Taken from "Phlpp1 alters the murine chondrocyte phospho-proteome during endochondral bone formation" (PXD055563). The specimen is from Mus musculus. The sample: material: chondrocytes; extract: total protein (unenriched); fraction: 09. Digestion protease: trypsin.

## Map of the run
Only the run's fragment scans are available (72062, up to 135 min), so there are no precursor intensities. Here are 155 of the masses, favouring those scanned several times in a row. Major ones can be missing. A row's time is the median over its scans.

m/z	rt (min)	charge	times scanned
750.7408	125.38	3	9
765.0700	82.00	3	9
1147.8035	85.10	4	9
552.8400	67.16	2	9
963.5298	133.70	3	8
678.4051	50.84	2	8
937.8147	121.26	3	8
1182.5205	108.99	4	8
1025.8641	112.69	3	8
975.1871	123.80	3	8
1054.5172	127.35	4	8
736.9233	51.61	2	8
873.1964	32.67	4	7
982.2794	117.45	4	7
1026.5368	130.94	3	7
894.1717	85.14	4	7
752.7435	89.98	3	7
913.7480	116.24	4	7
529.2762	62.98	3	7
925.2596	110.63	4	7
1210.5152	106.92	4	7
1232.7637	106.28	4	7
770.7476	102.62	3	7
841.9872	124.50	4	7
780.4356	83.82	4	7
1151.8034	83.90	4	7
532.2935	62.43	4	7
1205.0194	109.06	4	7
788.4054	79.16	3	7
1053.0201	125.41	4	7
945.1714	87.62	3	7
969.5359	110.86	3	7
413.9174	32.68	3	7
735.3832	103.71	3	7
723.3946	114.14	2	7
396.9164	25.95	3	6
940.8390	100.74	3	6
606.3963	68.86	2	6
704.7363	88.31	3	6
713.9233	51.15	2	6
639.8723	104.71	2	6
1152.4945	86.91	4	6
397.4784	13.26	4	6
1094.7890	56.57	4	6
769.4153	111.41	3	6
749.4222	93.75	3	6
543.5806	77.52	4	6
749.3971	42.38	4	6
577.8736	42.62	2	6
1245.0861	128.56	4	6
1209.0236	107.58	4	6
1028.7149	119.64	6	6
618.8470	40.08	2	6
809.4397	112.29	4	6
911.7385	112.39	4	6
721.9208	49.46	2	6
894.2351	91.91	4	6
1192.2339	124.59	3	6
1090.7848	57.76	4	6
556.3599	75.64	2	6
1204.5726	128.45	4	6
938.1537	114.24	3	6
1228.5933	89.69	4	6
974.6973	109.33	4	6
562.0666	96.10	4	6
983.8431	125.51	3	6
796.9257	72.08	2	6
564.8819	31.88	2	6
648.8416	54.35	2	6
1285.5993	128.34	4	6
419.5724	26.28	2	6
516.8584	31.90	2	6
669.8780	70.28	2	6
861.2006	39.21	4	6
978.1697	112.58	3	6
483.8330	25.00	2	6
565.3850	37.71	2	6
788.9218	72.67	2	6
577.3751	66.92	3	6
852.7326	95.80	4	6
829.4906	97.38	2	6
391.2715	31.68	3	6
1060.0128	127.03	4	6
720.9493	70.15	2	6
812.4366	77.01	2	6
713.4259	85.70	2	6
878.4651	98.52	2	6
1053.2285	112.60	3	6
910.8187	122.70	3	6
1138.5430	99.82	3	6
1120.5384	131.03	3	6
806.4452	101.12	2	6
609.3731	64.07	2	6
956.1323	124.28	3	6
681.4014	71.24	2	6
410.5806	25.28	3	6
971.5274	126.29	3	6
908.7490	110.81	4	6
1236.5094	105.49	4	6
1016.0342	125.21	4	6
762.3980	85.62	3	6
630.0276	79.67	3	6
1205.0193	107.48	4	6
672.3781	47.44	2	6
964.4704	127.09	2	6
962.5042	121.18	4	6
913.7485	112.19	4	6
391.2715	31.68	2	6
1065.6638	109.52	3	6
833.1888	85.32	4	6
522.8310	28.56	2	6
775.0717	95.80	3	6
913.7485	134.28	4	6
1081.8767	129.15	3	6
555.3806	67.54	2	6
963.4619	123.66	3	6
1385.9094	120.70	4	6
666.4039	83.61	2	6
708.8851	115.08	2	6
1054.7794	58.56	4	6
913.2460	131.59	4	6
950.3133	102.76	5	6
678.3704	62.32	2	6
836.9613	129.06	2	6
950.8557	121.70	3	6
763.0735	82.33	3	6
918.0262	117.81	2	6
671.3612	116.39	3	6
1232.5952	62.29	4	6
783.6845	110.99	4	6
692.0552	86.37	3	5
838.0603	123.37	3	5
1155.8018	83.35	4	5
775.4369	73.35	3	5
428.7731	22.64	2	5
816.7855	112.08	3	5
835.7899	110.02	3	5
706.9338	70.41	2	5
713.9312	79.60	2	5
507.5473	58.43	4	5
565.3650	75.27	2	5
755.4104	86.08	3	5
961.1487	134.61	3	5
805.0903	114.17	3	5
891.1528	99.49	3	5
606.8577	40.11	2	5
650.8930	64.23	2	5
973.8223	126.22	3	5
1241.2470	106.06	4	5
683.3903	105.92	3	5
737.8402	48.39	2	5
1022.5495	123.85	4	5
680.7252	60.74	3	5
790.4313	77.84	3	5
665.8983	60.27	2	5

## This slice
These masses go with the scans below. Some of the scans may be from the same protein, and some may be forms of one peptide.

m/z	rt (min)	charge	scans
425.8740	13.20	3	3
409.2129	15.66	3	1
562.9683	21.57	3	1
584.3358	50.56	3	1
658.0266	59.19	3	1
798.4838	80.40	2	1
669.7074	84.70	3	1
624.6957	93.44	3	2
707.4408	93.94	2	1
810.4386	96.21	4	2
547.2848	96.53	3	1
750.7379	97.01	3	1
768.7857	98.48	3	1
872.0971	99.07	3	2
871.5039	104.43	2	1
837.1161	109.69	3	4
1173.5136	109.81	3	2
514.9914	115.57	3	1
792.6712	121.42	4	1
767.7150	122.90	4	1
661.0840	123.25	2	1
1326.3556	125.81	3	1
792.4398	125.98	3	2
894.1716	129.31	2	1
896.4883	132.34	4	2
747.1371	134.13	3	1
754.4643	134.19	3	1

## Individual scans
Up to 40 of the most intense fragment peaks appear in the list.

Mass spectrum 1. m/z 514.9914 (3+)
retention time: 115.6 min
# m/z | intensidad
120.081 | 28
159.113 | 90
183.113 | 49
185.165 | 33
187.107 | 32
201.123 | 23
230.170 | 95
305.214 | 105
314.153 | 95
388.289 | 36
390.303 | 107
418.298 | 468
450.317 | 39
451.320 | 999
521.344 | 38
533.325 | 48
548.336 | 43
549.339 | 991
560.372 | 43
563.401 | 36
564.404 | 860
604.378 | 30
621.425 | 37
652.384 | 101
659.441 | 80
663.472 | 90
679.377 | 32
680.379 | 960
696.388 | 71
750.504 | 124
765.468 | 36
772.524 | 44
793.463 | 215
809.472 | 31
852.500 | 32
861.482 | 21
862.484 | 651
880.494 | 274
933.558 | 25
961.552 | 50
Sequence: (+304.21)-IMMLSVLK(+304.21) - near certain
From: UDP-glucose:glycoprotein glucosyltransferase 1 (Uggt1, Q6P5E4)
Identified fragments: 159.113 SV-28 internal, 183.113 LS-18 internal, 187.107 SV internal, 201.123 LS internal, 305.214 whole tag, 390.303 a1, 418.298 b1, 451.320 y1, 521.344 a2, 549.339 b2, 564.404 y2, 652.384 a3, 663.472 y3, 680.379 b3, 750.504 y4, 765.468 a4, 793.463 b4, 852.500 a5, 862.484 b5-18, 880.494 b5, 961.552 b6-18

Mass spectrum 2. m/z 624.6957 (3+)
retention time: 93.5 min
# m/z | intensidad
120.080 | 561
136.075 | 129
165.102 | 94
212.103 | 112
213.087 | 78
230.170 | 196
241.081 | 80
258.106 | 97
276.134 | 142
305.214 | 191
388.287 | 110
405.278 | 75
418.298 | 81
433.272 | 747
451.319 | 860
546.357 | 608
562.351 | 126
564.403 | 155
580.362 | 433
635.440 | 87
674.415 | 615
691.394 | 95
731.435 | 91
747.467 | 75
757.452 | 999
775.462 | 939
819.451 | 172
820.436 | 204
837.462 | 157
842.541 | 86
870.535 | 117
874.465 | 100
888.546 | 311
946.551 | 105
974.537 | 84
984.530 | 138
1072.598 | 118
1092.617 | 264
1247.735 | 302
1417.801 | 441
Sequence: (+304.21)-QLQTLFQEEK(+304.21) - near certain
From: UDP-glucose:glycoprotein glucosyltransferase 1 (Uggt1, Q6P5E4)
Identified fragments: 120.080 Imm-F, 258.106 QE internal, 276.134 FQ internal, 305.214 whole tag, 405.278 a1, 433.272 b1, 451.319 y1, 546.357 b2, 562.351 y2-18, 580.362 y2, 674.415 b3, 691.394 y3-18, 747.467 a4, 757.452 b4-18, 775.462 b4, 819.451 y4-18, 820.436 y4-17, 837.462 y4, 870.535 b5-18, 888.546 b5, 984.530 y5

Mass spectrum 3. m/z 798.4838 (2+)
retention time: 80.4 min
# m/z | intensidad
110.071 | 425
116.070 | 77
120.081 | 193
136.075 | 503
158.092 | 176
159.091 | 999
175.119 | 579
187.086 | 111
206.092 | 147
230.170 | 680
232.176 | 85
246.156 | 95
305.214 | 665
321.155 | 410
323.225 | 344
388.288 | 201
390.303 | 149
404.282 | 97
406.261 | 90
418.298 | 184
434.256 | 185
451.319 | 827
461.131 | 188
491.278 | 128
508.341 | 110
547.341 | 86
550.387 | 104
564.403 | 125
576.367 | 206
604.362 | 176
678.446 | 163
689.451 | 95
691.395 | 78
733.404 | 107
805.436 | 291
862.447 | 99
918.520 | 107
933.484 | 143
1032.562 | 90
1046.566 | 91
Sequence: (+304.21)-EGLSNINLK(+304.21) - near certain
From: EEF1A lysine methyltransferase 2 (Eef1akmt2, Q9D853)
Identified fragments: 305.214 whole tag, 406.261 a1, 434.256 b1, 451.319 y1, 491.278 b2, 564.403 y2, 576.367 a3, 604.362 b3, 678.446 y3, 691.395 b4, 805.436 b5, 918.520 b6, 1032.562 b7

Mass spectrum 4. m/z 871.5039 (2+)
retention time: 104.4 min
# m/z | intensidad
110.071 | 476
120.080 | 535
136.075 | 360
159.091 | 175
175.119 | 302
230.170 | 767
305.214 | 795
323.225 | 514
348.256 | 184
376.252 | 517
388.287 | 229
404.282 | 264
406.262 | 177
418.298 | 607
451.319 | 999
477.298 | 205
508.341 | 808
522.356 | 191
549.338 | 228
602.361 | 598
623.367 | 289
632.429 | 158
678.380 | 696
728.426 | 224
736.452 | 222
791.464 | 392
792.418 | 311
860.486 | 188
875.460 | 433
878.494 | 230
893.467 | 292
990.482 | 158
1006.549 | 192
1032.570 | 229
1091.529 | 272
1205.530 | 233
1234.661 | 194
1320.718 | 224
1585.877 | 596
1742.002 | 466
Sequence: (+304.21)-ATWETILDGK(+304.21) - near certain
From: Polycomb protein Suz12 (Suz12, Q80U70)
Identified fragments: 159.091 Imm-W, 305.214 whole tag, 348.256 a1, 376.252 b1, 451.319 y1, 477.298 b2, 508.341 y2, 623.367 y3, 736.452 y4, 792.418 b4, 875.460 b5-18, 893.467 b5, 1006.549 b6, 1234.661 b8, 1742.002 p

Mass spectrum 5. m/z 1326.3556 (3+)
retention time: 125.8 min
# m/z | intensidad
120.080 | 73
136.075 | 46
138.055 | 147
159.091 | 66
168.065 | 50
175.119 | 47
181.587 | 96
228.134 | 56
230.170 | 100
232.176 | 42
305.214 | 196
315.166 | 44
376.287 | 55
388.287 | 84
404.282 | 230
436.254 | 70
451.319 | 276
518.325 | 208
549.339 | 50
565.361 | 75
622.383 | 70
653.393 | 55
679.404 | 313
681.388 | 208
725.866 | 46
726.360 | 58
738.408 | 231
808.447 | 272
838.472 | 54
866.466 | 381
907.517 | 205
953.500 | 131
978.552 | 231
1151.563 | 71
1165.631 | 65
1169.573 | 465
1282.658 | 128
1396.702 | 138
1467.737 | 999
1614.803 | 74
Sequence: (+304.21)-VNYGQSTDINAFVGAVSLTAADSNLWAVEGGNK(+304.21) - near certain
From: Prenylcysteine oxidase 1 (Pcyox1, Q9CQF9)
Identified fragments: 120.080 Imm-F, 136.075 Imm-Y, 159.091 Imm-W, 228.134 IN internal, 305.214 whole tag, 315.166 SNL internal, 376.287 a1, 404.282 b1, 451.319 y1, 518.325 b2, 565.361 y2, 622.383 y3, 653.393 a3, 679.404 y4, 681.388 b3, 738.408 b4, 808.447 y5, 838.472 a5, 866.466 b5, 907.517 y6, 953.500 b6, 978.552 y7, 1151.563 b8-18, 1169.573 b8, 1282.658 b9, 1396.702 b10, 1467.737 b11, 1614.803 b12

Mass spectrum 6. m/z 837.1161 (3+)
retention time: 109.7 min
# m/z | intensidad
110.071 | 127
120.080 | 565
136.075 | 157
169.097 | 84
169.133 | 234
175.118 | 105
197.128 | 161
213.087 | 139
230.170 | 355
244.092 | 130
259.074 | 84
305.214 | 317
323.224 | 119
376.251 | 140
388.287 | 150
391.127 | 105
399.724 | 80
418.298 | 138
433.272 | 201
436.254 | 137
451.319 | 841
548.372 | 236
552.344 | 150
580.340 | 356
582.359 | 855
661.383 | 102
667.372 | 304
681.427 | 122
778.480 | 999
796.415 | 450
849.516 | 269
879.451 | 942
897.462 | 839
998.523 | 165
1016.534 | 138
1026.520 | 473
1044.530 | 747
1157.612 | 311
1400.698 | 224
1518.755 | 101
Sequence: (+304.21)-AGFSETFLNEM(+15.99)IAPVMK(+304.21) - near certain
From: Prenylcysteine oxidase 1 (Pcyox1, Q9CQF9)
Identified fragments: 120.080 Imm-F, 169.097 AP internal, 169.133 PV-28 internal, 197.128 PV internal, 244.092 NE internal, 305.214 whole tag, 376.251 b1, 391.127 NEM(+15.99) internal, 433.272 b2, 451.319 y1, 552.344 a3, 580.340 b3, 582.359 y2, 667.372 b4, 681.427 y3, 778.480 y4, 796.415 b5, 849.516 y5, 879.451 b6-18, 897.462 b6, 1016.534 a7, 1026.520 b7-18, 1044.530 b7, 1157.612 b8, 1400.698 b10

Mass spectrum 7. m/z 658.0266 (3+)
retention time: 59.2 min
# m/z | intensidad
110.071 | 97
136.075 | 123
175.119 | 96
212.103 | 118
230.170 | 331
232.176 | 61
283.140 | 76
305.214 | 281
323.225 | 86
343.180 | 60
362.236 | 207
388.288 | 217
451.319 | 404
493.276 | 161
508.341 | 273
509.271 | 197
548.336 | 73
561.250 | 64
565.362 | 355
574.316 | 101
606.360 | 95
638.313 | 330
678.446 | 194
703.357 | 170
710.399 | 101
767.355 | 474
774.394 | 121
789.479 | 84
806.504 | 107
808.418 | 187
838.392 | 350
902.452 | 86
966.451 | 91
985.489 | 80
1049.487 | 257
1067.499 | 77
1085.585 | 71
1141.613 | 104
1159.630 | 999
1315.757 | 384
Sequence: (+304.21)-GM(+15.99)EEAQTVQLNK(+304.21) - near certain
From: Vacuolar protein sorting-associated protein 37B (Vps37b, Q8R0J7)
Identified fragments: 305.214 whole tag, 362.236 b1, 451.319 y1, 509.271 b2, 548.336 y2-17, 565.362 y2, 574.316 b3-64, 638.313 b3, 678.446 y3, 703.357 b4-64, 767.355 b4, 774.394 b5-64, 789.479 y4-17, 806.504 y4, 838.392 b5, 902.452 b6-64, 966.451 b6, 1049.487 b7-18, 1067.499 b7

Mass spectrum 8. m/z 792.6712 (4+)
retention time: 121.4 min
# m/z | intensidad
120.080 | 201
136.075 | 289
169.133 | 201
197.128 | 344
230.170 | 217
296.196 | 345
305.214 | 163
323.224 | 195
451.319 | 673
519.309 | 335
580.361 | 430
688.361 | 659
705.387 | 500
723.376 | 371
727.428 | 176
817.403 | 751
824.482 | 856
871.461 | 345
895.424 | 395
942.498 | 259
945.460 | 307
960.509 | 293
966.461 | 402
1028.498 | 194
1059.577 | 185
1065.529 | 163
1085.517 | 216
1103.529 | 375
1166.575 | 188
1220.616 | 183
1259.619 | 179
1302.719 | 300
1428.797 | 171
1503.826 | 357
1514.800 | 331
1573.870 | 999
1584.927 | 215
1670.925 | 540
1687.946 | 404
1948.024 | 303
Sequence: (+304.21)-GYYEQTGVGPLPVVLFN(+0.98)GM(+15.99)PFEK(+304.21) - very likely
From: UDP-glucose:glycoprotein glucosyltransferase 1 (Uggt1, Q6P5E4)
Identified fragments: 120.080 Imm-F, 136.075 Imm-Y, 169.133 PV-28 internal, 197.128 PV internal, 296.196 PVV internal, 305.214 whole tag, 451.319 y1, 580.361 y2, 688.361 b3, 727.428 y3, 817.403 b4, 824.482 y4, 945.460 b5, 1028.498 b6-18, 1085.517 b7-18, 1103.529 b7, 1259.619 b9

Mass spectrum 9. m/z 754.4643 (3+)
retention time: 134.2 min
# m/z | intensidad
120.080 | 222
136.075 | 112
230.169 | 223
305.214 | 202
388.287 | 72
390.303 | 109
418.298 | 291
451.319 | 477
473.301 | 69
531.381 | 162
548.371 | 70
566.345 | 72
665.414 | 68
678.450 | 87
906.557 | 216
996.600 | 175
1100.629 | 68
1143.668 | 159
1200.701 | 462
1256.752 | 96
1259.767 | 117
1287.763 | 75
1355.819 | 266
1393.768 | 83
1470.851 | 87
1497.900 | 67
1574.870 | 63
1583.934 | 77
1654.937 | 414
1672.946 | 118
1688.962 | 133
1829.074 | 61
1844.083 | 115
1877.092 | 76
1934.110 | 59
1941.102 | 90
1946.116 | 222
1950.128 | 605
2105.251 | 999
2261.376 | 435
Sequence: unidentified

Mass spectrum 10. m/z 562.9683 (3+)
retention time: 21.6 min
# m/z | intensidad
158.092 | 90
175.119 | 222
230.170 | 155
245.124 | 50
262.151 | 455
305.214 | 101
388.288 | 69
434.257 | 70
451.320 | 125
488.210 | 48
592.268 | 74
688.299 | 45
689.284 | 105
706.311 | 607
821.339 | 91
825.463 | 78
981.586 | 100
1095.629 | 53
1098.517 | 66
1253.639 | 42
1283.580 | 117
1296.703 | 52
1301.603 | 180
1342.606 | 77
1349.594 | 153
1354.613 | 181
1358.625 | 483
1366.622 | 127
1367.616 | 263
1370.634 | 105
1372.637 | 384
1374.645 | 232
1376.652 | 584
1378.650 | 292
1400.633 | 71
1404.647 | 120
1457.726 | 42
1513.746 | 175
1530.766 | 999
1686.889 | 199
Sequence: (+304.21)-EK(+304.21)DNSNESR - near certain
From: Polycomb protein Suz12 (Suz12, Q80U70)
Identified fragments: 158.092 y1-17, 175.119 y1, 245.124 y2-17, 262.151 y2, 305.214 whole tag, 434.257 b1, 488.210 y4-17, 592.268 y5, 688.299 y6-18, 689.284 y6-17, 706.311 y6, 821.339 y7, 981.586 b3, 1095.629 b4, 1253.639 y8, 1296.703 b6, 1686.889 p

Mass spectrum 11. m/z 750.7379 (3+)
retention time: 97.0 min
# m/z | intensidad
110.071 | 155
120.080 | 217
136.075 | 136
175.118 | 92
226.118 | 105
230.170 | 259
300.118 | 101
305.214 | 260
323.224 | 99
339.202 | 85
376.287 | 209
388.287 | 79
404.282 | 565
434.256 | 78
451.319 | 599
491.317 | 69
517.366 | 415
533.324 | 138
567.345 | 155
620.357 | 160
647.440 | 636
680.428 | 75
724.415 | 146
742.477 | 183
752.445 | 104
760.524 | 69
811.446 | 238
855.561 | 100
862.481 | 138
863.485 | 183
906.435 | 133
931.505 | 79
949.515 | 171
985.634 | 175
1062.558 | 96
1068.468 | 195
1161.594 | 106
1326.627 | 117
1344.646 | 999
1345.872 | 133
Sequence: (+304.21)-EVSELSETFISGSEK(+304.21) - near certain
From: GRIP and coiled-coil domain-containing protein 2 (Gcc2, Q8CHG3)
Identified fragments: 120.080 Imm-F, 305.214 whole tag, 434.256 b1, 451.319 y1, 533.324 b2, 620.357 b3, 724.415 y4, 811.446 y5, 862.481 b5, 931.505 b6-18, 949.515 b6, 1161.594 b8-18

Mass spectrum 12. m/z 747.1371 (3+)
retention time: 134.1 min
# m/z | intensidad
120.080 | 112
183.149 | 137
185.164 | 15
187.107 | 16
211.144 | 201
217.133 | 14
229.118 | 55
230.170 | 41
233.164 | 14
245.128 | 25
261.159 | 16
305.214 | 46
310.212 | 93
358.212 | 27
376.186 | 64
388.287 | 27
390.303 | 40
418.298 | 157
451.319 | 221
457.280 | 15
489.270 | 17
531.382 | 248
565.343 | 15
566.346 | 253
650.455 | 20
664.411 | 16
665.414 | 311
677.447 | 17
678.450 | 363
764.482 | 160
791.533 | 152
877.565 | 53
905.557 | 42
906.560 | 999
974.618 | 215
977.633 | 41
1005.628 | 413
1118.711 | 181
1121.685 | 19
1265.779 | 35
Sequence: (+304.21)-ILFLDVLFPLVVDK(+304.21) - near certain
From: UDP-glucose:glycoprotein glucosyltransferase 1 (Uggt1, Q6P5E4)
Identified fragments: 120.080 Imm-F, 183.149 PL-28 internal, 211.144 PL internal, 217.133 FP-28 internal, 229.118 LD internal, 233.164 LF-28 internal, 245.128 FP internal, 261.159 LF internal, 305.214 whole tag, 310.212 PLV internal, 358.212 LFP internal, 376.186 FLD internal, 390.303 a1, 418.298 b1, 451.319 y1, 457.280 VLFP internal, 489.270 LFLD internal, 531.382 b2, 566.346 y2, 650.455 a3, 665.414 y3, 678.450 b3, 764.482 y4, 791.533 b4, 877.565 y5, 906.560 b5, 974.618 y6, 977.633 a6, 1005.628 b6, 1118.711 b7, 1121.685 y7, 1265.779 b8

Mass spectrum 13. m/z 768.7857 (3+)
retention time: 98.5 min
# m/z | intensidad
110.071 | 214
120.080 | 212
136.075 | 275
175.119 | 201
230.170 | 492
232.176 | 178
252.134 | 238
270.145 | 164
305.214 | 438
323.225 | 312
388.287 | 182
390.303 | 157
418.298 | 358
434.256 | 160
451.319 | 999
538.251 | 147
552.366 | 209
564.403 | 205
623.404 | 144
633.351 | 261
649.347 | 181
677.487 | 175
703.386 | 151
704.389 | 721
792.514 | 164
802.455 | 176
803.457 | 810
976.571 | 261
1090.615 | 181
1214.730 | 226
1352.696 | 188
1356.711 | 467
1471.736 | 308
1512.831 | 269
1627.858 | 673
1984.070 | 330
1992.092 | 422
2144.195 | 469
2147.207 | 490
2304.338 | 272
Sequence: (+304.21)-LLSSDRNPPIDDLIK(+304.21) - near certain
From: Importin subunit alpha-3 (Kpna4, O35343) (or a close relative)
Identified fragments: 305.214 whole tag, 390.303 a1, 418.298 b1, 451.319 y1, 538.251 PPIDD internal, 564.403 y2, 677.487 y3, 792.514 y4, 802.455 b5-18, 976.571 b6, 1090.615 b7, 1214.730 y8, 1512.831 b11, 1627.858 b12, 2304.338 p
Looks chimeric with: (+304.21)-EAQAVPATLQELEATK(+304.21) (3+), giving 552.366 y2, 623.404 y3, 633.351 b3, 704.389 b4, 803.457 b5

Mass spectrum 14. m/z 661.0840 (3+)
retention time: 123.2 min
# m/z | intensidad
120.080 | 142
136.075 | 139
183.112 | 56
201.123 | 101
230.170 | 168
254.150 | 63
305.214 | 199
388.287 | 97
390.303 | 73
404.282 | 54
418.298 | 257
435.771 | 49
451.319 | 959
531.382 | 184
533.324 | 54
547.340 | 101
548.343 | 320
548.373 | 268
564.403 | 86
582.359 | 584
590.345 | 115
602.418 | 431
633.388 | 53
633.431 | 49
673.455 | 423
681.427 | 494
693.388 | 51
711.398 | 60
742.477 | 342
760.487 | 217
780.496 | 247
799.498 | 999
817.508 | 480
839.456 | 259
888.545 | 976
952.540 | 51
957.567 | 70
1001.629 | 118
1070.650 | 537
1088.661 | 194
Sequence: (+304.21)-ILAASGALSLVVMK(+304.21) - near certain
From: UDP-glucose:glycoprotein glucosyltransferase 1 (Uggt1, Q6P5E4)
Identified fragments: 183.112 LS-18 internal, 201.123 LS internal, 305.214 whole tag, 390.303 a1, 418.298 b1, 451.319 y1, 531.382 b2, 582.359 y2, 602.418 b3, 673.455 b4, 681.427 y3, 742.477 b5-18, 760.487 b5, 780.496 y4, 799.498 b6-18, 817.508 b6, 888.545 b7, 1001.629 b8, 1070.650 b9-18, 1088.661 b9

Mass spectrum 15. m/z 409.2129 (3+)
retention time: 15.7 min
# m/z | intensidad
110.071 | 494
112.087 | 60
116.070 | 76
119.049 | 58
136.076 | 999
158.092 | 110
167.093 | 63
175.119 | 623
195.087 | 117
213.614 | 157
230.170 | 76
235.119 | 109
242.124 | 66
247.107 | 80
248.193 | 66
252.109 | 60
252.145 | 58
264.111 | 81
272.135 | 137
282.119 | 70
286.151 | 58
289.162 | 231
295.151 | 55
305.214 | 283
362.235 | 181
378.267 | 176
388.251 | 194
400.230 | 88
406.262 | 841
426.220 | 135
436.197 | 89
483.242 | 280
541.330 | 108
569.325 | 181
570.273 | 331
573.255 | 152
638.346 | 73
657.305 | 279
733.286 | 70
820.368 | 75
Sequence: (+304.21)-TYSSGHNR - near certain
From: Polycomb protein Suz12 (Suz12, Q80U70)
Identified fragments: 110.071 Imm-H, 112.087 Imm-R-17, 136.076 Imm-Y, 158.092 y1-17, 167.093 GH-28 internal, 175.119 y1, 195.087 GH internal, 213.614 y3^2+, 242.124 y4^2+, 252.109 HN internal, 272.135 y2-17, 282.119 SGH internal, 289.162 y2, 305.214 whole tag, 378.267 a1, 406.262 b1, 426.220 y3, 483.242 y4, 541.330 a2, 569.325 b2, 570.273 y5, 638.346 b3-18, 657.305 y6, 820.368 y7

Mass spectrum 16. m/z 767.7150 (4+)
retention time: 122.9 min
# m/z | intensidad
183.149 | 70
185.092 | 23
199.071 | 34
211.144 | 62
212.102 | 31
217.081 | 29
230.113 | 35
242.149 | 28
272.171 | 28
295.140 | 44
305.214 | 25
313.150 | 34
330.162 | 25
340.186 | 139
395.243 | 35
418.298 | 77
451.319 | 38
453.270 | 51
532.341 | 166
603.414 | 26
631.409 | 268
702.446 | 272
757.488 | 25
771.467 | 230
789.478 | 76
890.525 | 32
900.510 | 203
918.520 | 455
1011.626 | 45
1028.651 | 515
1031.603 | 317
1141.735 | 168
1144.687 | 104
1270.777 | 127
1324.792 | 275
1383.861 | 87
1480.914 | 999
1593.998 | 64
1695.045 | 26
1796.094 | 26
Sequence: (+304.21)-LNVASELIQTTIPLELPQVK(+304.21)PR - near certain
From: Cell death regulator Aven (Aven, Q9D9K3)
Identified fragments: 183.149 IP-28 internal, 199.071 SE-18 internal, 211.144 IP internal, 212.102 QT-18 internal, 217.081 SE internal, 230.113 QT internal, 242.149 IQ internal, 272.171 y2, 305.214 whole tag, 340.186 PLE internal, 418.298 b1, 453.270 IPLE internal, 532.341 b2, 603.414 a3, 631.409 b3, 702.446 b4, 757.488 PQVK(+304.21) internal, 771.467 b5-18, 789.478 b5, 890.525 a6, 900.510 b6-18, 918.520 b6, 1011.626 y6-17, 1028.651 y6, 1031.603 b7, 1141.735 y7, 1144.687 b8, 1270.777 y8, 1383.861 y9, 1480.914 y10, 1593.998 y11, 1695.045 y12, 1796.094 y13

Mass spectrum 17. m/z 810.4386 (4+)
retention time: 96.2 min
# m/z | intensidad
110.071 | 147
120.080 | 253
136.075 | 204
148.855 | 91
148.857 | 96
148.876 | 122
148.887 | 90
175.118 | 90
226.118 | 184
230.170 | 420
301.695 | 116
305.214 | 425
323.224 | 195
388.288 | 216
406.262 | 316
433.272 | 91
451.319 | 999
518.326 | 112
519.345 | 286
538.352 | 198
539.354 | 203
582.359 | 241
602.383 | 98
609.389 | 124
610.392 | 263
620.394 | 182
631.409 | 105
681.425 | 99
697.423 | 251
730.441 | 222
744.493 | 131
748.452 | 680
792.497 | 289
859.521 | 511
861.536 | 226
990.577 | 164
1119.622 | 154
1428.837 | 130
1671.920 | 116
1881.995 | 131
Sequence: (+304.21)-TITQIEEFSDVNEGEK(+304.21)EVMK(+304.21) - near certain
From: Polycomb protein Suz12 (Suz12, Q80U70)
Identified fragments: 120.080 Imm-F, 305.214 whole tag, 406.262 b1, 451.319 y1, 519.345 b2, 582.359 y2, 602.383 b3-18, 620.394 b3, 681.425 y3, 730.441 b4-18, 748.452 b4, 861.536 b5, 990.577 b6, 1119.622 b7, 1428.837 y7, 1671.920 y9

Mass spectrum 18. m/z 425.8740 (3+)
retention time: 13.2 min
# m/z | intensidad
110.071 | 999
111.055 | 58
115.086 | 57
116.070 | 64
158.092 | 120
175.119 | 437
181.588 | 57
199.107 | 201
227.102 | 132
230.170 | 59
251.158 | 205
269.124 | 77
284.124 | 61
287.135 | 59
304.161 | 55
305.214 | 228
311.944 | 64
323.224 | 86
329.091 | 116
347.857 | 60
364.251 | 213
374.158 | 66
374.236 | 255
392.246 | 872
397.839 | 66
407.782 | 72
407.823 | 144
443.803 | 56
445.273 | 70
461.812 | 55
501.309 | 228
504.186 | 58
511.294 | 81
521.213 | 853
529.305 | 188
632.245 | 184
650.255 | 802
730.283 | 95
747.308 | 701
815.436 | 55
Sequence: (+304.21)-SHPEGC(+57.02)ER - near certain
From: Pseudouridylate synthase PUS7L (Pus7l, Q8CE46)
Identified fragments: 110.071 Imm-H, 158.092 y1-17, 175.119 y1, 199.107 PE-28 internal, 227.102 PE internal, 284.124 PEG internal, 287.135 y2-17, 304.161 y2, 305.214 whole tag, 364.251 a1, 374.158 y6^2+, 392.246 b1, 501.309 a2, 504.186 y4-17, 511.294 b2-18, 521.213 y4, 529.305 b2, 632.245 y5-18, 650.255 y5, 730.283 y6-17, 747.308 y6

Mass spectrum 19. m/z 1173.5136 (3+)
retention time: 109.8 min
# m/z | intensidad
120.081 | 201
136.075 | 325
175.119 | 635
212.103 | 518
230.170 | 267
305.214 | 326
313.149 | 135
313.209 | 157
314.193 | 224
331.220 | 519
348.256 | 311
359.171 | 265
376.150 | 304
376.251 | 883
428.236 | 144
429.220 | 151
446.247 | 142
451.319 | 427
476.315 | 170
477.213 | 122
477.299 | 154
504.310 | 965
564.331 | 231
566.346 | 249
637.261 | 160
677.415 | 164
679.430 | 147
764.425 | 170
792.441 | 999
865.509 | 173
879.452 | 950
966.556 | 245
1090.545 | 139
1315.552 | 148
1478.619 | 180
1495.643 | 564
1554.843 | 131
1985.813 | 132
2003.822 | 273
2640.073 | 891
Sequence: (+304.21)-AQPYDPNFYDETYDYGGFTMMFDDRR - very likely
From: Heterogeneous nuclear ribonucleoprotein K (Hnrnpk, P61979)
Identified fragments: 120.081 Imm-F, 136.075 Imm-Y, 175.119 y1, 212.103 PN internal, 305.214 whole tag, 313.209 y2-18, 314.193 y2-17, 331.220 y2, 348.256 a1, 359.171 PNF internal, 376.150 PYD internal, 376.251 b1, 428.236 y3-18, 429.220 y3-17, 446.247 y3, 476.315 a2, 504.310 b2, 637.261 PNFYD internal, 764.425 b4, 879.452 b5, 1090.545 b7, 1315.552 y11-17, 1478.619 y12-17, 1495.643 y12, 1985.813 y16-18, 2003.822 y16, 2640.073 y21

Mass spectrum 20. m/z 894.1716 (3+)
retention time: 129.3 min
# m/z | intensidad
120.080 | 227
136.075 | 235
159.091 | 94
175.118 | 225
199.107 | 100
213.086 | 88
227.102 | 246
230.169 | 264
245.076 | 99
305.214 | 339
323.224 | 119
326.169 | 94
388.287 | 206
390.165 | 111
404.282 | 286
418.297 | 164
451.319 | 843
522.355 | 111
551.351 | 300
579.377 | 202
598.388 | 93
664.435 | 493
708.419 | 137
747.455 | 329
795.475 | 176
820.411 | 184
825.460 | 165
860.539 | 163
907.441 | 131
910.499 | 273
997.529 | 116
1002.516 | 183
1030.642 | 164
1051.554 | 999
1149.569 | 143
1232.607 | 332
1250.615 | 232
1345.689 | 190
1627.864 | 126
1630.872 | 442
Sequence: (+304.21)-QSNN(+0.98)ASLETLLALLQAEGAK(+304.21) - toss-up; else (+304.21)-QSN(+0.98)NASLETLLALLQAEGAK(+304.21) - toss-up
From: Vacuolar protein sorting-associated protein 37B (Vps37b, Q8R0J7)
Identified fragments for the first candidate: 305.214 whole tag, 451.319 y1, 522.355 y2, 579.377 y3, 708.419 y4, 820.411 b5, 907.441 b6, 1002.516 b7-18, 1149.569 b8, 1232.607 b9-18, 1250.615 b9, 1345.689 b10-18

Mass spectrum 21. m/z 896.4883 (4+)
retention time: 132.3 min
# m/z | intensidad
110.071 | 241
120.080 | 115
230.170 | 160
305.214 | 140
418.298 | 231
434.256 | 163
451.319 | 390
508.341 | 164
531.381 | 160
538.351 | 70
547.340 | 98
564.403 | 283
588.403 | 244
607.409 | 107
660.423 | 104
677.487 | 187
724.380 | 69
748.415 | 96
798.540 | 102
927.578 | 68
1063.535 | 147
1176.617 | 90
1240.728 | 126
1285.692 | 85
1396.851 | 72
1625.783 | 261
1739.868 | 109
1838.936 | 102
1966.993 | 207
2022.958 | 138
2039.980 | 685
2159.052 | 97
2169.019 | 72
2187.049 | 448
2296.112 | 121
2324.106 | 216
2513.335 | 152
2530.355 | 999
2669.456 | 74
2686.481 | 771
Sequence: (+304.21)-IIGPLEDNELFNQDDFHLLENIILK(+304.21) plus a sodium ion in place of a proton (+21.982 Da), site not determined - toss-up
From: UDP-glucose:glycoprotein glucosyltransferase 1 (Uggt1, Q6P5E4), if the peptide is right
Identified fragments: 110.071 Imm-H, 120.080 Imm-F, 305.214 whole tag, 418.298 b1, 451.319 y1, 531.381 b2, 564.403 y2, 588.403 b3, 677.487 y3, 798.540 b5, 927.578 b6, 2022.958 b15-17, 2039.980 b15, 2159.052 a16, 2187.049 b16, 2296.112 a17, 2324.106 b17

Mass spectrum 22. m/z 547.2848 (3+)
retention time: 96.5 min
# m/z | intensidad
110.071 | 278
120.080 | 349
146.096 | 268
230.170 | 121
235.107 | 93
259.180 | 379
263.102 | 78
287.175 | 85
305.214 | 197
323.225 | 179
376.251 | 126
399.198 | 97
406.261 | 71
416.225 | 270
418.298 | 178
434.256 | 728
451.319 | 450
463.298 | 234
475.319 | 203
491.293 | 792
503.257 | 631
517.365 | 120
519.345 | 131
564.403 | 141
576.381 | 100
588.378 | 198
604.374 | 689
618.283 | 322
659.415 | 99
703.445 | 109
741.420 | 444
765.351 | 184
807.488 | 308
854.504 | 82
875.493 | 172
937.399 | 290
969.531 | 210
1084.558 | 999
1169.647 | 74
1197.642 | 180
Sequence: (+304.21)-WIVGDFDSPSGR - near certain
From: UDP-glucose:glycoprotein glucosyltransferase 1 (Uggt1, Q6P5E4)
Identified fragments: 120.080 Imm-F, 305.214 whole tag, 399.198 y4-17, 416.225 y4, 463.298 a1, 491.293 b1, 503.257 y5, 576.381 a2, 604.374 b2, 618.283 y6, 703.445 b3, 765.351 y7, 875.493 b5, 937.399 y9

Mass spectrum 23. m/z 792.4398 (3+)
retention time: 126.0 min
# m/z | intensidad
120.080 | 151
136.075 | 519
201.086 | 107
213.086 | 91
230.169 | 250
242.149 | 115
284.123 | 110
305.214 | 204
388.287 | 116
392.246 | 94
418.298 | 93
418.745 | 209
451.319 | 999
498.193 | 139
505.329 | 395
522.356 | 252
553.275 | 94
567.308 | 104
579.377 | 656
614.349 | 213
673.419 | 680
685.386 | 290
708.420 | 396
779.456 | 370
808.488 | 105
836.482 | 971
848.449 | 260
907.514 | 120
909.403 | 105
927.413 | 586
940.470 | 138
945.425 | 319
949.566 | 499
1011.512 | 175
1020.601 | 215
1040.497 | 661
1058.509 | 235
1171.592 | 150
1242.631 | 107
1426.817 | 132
Sequence: QSNNASLETLLALLQAEGAK(+304.21) - near certain
From: Vacuolar protein sorting-associated protein 37B (Vps37b, Q8R0J7)
Identified fragments: 201.086 AE internal, 242.149 LQ internal, 305.214 whole tag, 451.319 y1, 498.193 b5-17, 505.329 y2-17, 522.356 y2, 579.377 y3, 708.420 y4, 779.456 y5, 907.514 y6, 927.413 b9-18, 945.425 b9, 1020.601 y7, 1040.497 b10-18, 1058.509 b10, 1171.592 b11, 1242.631 b12

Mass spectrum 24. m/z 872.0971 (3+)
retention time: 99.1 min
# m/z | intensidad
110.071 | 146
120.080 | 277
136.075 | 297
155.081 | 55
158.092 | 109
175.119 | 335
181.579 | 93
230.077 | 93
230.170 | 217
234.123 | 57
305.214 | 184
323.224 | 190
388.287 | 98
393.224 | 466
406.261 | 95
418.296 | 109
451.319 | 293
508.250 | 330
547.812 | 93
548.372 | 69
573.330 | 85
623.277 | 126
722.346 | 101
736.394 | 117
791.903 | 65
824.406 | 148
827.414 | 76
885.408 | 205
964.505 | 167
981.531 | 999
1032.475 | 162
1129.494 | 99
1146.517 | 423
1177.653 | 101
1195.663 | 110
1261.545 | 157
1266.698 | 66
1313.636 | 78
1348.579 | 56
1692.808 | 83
Sequence: (+304.21)-REYLDLTASN(+0.98)NFYVDDFAR - near certain
From: UDP-glucose:glycoprotein glucosyltransferase 1 (Uggt1, Q6P5E4)
Identified fragments: 120.080 Imm-F, 136.075 Imm-Y, 158.092 y1-17, 175.119 y1, 230.077 N(+0.98)N internal, 305.214 whole tag, 393.224 y3, 508.250 y4, 547.812 b6^2+, 573.330 b2-17, 623.277 y5, 722.346 y6, 736.394 b3-17, 791.903 b11^2+, 885.408 y7, 964.505 b5-17, 981.531 b5, 1032.475 y8, 1129.494 y9-17, 1146.517 y9, 1177.653 b7-18, 1195.663 b7, 1261.545 y10, 1266.698 b8, 1348.579 y11

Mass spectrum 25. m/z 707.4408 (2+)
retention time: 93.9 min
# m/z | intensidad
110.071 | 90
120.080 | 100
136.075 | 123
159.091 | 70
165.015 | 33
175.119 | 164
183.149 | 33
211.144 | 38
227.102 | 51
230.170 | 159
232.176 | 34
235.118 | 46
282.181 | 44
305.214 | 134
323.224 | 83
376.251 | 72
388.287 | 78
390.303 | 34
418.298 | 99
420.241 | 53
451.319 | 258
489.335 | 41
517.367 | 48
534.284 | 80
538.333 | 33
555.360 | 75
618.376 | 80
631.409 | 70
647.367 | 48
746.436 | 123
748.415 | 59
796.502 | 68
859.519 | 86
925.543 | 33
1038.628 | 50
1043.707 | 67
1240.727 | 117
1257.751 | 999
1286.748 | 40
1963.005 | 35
Sequence: (+304.21)-ALEQLPLAVR - near certain
From: Cell death regulator Aven (Aven, Q9D9K3)
Identified fragments: 175.119 y1, 282.181 PLA internal, 305.214 whole tag, 376.251 b1, 489.335 b2, 538.333 y5-17, 555.360 y5, 618.376 b3, 746.436 b4, 796.502 y7, 859.519 b5, 925.543 y8, 1038.628 y9

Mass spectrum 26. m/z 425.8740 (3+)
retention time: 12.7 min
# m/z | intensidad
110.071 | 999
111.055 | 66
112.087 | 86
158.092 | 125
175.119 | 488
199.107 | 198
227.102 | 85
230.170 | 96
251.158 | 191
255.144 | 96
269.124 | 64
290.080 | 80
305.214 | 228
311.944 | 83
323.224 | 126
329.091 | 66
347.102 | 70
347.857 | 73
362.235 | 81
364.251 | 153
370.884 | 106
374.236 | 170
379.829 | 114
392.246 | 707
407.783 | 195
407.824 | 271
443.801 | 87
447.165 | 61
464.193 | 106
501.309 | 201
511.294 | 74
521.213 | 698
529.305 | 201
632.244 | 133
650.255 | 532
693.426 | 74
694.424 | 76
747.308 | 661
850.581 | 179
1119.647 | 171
Same precursor as scan 18. The peaks in common include that scan's b1, b2, y1, y4, y5 and y6.
Sequence: (+304.21)-SHPEGC(+57.02)ER - near certain
From: Pseudouridylate synthase PUS7L (Pus7l, Q8CE46)
Identified fragments: 110.071 Imm-H, 112.087 Imm-R-17, 158.092 y1-17, 175.119 y1, 199.107 PE-28 internal, 227.102 PE internal, 290.080 C(+57.02)E internal, 305.214 whole tag, 329.091 EGC(+57.02)-18 internal, 347.102 EGC(+57.02) internal, 364.251 a1, 392.246 b1, 447.165 y3-17, 464.193 y3, 501.309 a2, 511.294 b2-18, 521.213 y4, 529.305 b2, 632.244 y5-18, 650.255 y5, 747.308 y6

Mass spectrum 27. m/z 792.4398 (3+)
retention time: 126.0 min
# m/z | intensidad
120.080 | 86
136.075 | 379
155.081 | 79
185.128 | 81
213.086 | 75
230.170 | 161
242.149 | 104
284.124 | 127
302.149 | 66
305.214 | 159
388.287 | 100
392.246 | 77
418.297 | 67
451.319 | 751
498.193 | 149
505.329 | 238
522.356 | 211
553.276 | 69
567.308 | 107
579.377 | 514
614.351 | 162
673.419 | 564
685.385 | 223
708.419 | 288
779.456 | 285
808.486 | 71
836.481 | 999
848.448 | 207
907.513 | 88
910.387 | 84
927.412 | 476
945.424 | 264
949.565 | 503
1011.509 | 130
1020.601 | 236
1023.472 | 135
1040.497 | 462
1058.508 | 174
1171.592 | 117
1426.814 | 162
Same precursor as scan 23 and at about the same time. The peaks in common include that scan's b11, y1, y2, y3, y4, y5, y6 and y7.
Sequence: QSNNASLETLLALLQAEGAK(+304.21) - near certain
From: Vacuolar protein sorting-associated protein 37B (Vps37b, Q8R0J7)
Identified fragments: 185.128 LA internal, 242.149 LQ internal, 305.214 whole tag, 451.319 y1, 498.193 b5-17, 505.329 y2-17, 522.356 y2, 579.377 y3, 708.419 y4, 779.456 y5, 907.513 y6, 927.412 b9-18, 945.424 b9, 1020.601 y7, 1040.497 b10-18, 1058.508 b10, 1171.592 b11

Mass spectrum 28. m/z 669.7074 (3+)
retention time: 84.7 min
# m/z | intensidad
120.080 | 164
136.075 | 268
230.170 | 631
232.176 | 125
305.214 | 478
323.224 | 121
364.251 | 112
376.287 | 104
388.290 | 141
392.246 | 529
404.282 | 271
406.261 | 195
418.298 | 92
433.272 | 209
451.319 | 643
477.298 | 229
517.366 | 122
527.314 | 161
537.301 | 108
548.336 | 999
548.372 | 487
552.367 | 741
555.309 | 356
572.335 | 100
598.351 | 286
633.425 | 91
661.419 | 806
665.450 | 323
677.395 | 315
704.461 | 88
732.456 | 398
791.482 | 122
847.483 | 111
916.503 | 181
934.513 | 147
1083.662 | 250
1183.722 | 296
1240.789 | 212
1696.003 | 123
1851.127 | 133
Sequence: (+304.21)-TAAIAN(+0.98)SMNYLTK(+304.21) - near certain
From: UDP-glucose:glycoprotein glucosyltransferase 1 (Uggt1, Q6P5E4)
Identified fragments: 136.075 Imm-Y, 305.214 whole tag, 406.261 b1, 451.319 y1, 477.298 b2, 537.301 y6^2+, 548.336 b3, 552.367 y2, 633.425 a4, 661.419 b4, 665.450 y3, 704.461 a5, 732.456 b5, 847.483 b6, 916.503 b7-18, 934.513 b7

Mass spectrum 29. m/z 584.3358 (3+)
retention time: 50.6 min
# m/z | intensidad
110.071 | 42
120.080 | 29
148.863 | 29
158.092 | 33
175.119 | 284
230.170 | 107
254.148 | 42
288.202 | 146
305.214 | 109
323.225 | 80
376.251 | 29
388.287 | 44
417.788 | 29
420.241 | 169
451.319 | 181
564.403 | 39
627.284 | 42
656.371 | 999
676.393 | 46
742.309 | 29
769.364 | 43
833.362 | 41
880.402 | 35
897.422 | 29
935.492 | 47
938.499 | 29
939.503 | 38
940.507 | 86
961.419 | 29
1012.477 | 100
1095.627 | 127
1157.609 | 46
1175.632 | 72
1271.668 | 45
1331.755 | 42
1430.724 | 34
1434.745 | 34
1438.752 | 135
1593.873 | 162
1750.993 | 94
Sequence: (+304.21)-N(+0.98)QK(+304.21)DPGVLDR - long shot
From: Protein S100-A11 (S100a11, P50543), if the peptide is right
Identified fragments: 158.092 y1-17, 175.119 y1, 254.148 PGV internal, 305.214 whole tag, 420.241 b1, 656.371 y6, 676.393 QK(+304.21)D internal, 1095.627 b4, 1331.755 y9, 1750.993 p

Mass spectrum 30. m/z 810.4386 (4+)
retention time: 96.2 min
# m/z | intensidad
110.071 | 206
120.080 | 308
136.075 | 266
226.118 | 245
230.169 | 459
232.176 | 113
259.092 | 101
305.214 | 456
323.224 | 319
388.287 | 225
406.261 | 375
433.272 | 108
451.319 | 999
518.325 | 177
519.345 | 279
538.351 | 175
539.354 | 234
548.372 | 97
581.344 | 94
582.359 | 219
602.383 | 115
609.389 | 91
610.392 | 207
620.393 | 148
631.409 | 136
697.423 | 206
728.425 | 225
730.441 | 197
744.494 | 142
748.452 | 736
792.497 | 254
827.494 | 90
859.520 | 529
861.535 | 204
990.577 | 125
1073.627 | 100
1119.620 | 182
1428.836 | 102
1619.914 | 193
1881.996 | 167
The same precursor as scan 17 and at about the same time. Shared peaks include scan 17's b3, b4, b5, b6, b7, y1, y2 and y7.
Sequence: (+304.21)-TITQIEEFSDVNEGEK(+304.21)EVMK(+304.21) - near certain
From: Polycomb protein Suz12 (Suz12, Q80U70)
Identified fragments: 120.080 Imm-F, 259.092 EE internal, 305.214 whole tag, 406.261 b1, 451.319 y1, 519.345 b2, 582.359 y2, 602.383 b3-18, 620.393 b3, 730.441 b4-18, 748.452 b4, 861.535 b5, 990.577 b6, 1119.620 b7, 1428.836 y7

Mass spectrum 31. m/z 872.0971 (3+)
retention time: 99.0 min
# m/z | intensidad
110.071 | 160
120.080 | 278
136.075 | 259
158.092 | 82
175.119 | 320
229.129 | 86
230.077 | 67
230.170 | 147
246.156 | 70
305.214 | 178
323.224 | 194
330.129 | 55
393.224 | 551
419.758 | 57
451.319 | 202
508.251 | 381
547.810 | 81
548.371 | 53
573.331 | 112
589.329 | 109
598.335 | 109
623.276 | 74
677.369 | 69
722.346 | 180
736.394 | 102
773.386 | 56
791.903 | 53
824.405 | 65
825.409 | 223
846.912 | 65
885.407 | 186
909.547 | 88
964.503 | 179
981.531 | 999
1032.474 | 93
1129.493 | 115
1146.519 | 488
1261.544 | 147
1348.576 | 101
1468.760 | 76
The same precursor as scan 24 and at about the same time. The peaks in common include scan 24's y4, y5, y6, y7, y8, y9, y10 and y11.
Sequence: (+304.21)-REYLDLTASN(+0.98)NFYVDDFAR - near certain
From: UDP-glucose:glycoprotein glucosyltransferase 1 (Uggt1, Q6P5E4)
Identified fragments: 120.080 Imm-F, 136.075 Imm-Y, 158.092 y1-17, 175.119 y1, 229.129 y2-17, 230.077 N(+0.98)N internal, 246.156 y2, 305.214 whole tag, 330.129 VDD internal, 393.224 y3, 508.251 y4, 547.810 b6^2+, 573.331 b2-17, 589.329 b7-18^2+, 598.335 b7^2+, 623.276 y5, 677.369 b9^2+, 722.346 y6, 736.394 b3-17, 791.903 b11^2+, 885.407 y7, 964.503 b5-17, 981.531 b5, 1032.474 y8, 1129.493 y9-17, 1146.519 y9, 1261.544 y10, 1348.576 y11, 1468.760 b10

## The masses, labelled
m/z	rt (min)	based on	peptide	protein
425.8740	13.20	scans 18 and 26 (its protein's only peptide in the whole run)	(+304.21)-SHPEGC(+57.02)ER	Pus7l (rests on one peptide)
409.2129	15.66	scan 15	(+304.21)-TYSSGHNR	Suz12
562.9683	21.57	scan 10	(+304.21)-EK(+304.21)DNSNESR	Suz12
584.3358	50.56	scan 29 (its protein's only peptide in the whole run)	(+304.21)-N(+0.98)QK(+304.21)DPGVLDR (only a guess)	S100a11, if the peptide is right (rests on one peptide)
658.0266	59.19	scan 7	(+304.21)-GM(+15.99)EEAQTVQLNK(+304.21)	Vps37b
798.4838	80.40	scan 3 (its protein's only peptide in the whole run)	(+304.21)-EGLSNINLK(+304.21)	Eef1akmt2 (rests on one peptide)
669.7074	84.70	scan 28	(+304.21)-TAAIAN(+0.98)SMNYLTK(+304.21)	Uggt1
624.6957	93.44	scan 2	(+304.21)-QLQTLFQEEK(+304.21)	Uggt1
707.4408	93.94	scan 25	(+304.21)-ALEQLPLAVR	Aven
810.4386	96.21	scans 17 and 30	(+304.21)-TITQIEEFSDVNEGEK(+304.21)EVMK(+304.21)	Suz12
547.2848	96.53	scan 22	(+304.21)-WIVGDFDSPSGR	Uggt1
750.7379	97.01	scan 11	(+304.21)-EVSELSETFISGSEK(+304.21)	Gcc2
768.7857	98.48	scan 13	(+304.21)-LLSSDRNPPIDDLIK(+304.21)	Kpna4 (or a close relative)
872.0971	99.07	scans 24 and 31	(+304.21)-REYLDLTASN(+0.98)NFYVDDFAR	Uggt1
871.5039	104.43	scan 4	(+304.21)-ATWETILDGK(+304.21)	Suz12
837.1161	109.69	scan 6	(+304.21)-AGFSETFLNEM(+15.99)IAPVMK(+304.21)	Pcyox1
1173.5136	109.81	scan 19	(+304.21)-AQPYDPNFYDETYDYGGFTMMFDDRR	Hnrnpk
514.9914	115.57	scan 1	(+304.21)-IMMLSVLK(+304.21)	Uggt1
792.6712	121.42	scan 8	(+304.21)-GYYEQTGVGPLPVVLFN(+0.98)GM(+15.99)PFEK(+304.21)	Uggt1
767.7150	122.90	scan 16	(+304.21)-LNVASELIQTTIPLELPQVK(+304.21)PR	Aven
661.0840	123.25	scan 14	(+304.21)-ILAASGALSLVVMK(+304.21)	Uggt1
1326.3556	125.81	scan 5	(+304.21)-VNYGQSTDINAFVGAVSLTAADSNLWAVEGGNK(+304.21)	Pcyox1
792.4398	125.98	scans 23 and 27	QSNNASLETLLALLQAEGAK(+304.21)	Vps37b
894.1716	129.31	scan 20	(+304.21)-QSNN(+0.98)ASLETLLALLQAEGAK(+304.21) (site uncertain)	Vps37b
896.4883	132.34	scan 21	(+304.21)-IIGPLEDNELFNQDDFHLLENIILK(+304.21) with a sodium ion in place of a proton (+21.982 Da); the site is not settled (only a guess)	Uggt1, if the peptide is right
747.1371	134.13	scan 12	(+304.21)-ILFLDVLFPLVVDK(+304.21)	Uggt1
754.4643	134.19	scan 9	no label	-

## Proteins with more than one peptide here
- Scans 1, 2, 8, 12, 14, 22, 24, 28 and 31: 8 peptides of UDP-glucose:glycoprotein glucosyltransferase 1 (Uggt1, Q6P5E4). These scans cover residues 334-347, 621-643, 704-722, 732-744, 764-775, 1273-1280, 1340-1353 and 1522-1531 of its 1551 residues. Scan 21 may belong here too.
- Scans 4, 10, 15, 17 and 30: 4 peptides of Polycomb protein Suz12 (Suz12, Q80U70). These scans cover residues 334-343, 417-425, 558-565 and 598-617 of its 741 residues.
- Scans 5 and 6: 2 peptides of Prenylcysteine oxidase 1 (Pcyox1, Q9CQF9). These scans cover residues 206-255 of its 505 residues.
- Scans 7, 20, 23 and 27: 2 peptides of Vacuolar protein sorting-associated protein 37B (Vps37b, Q8R0J7). These scans cover residues 34-45 and 97-116 of its 285 residues.
- Scans 16 and 25: 2 peptides of Cell death regulator Aven (Aven, Q9D9K3). These scans cover residues 174-205 of its 342 residues.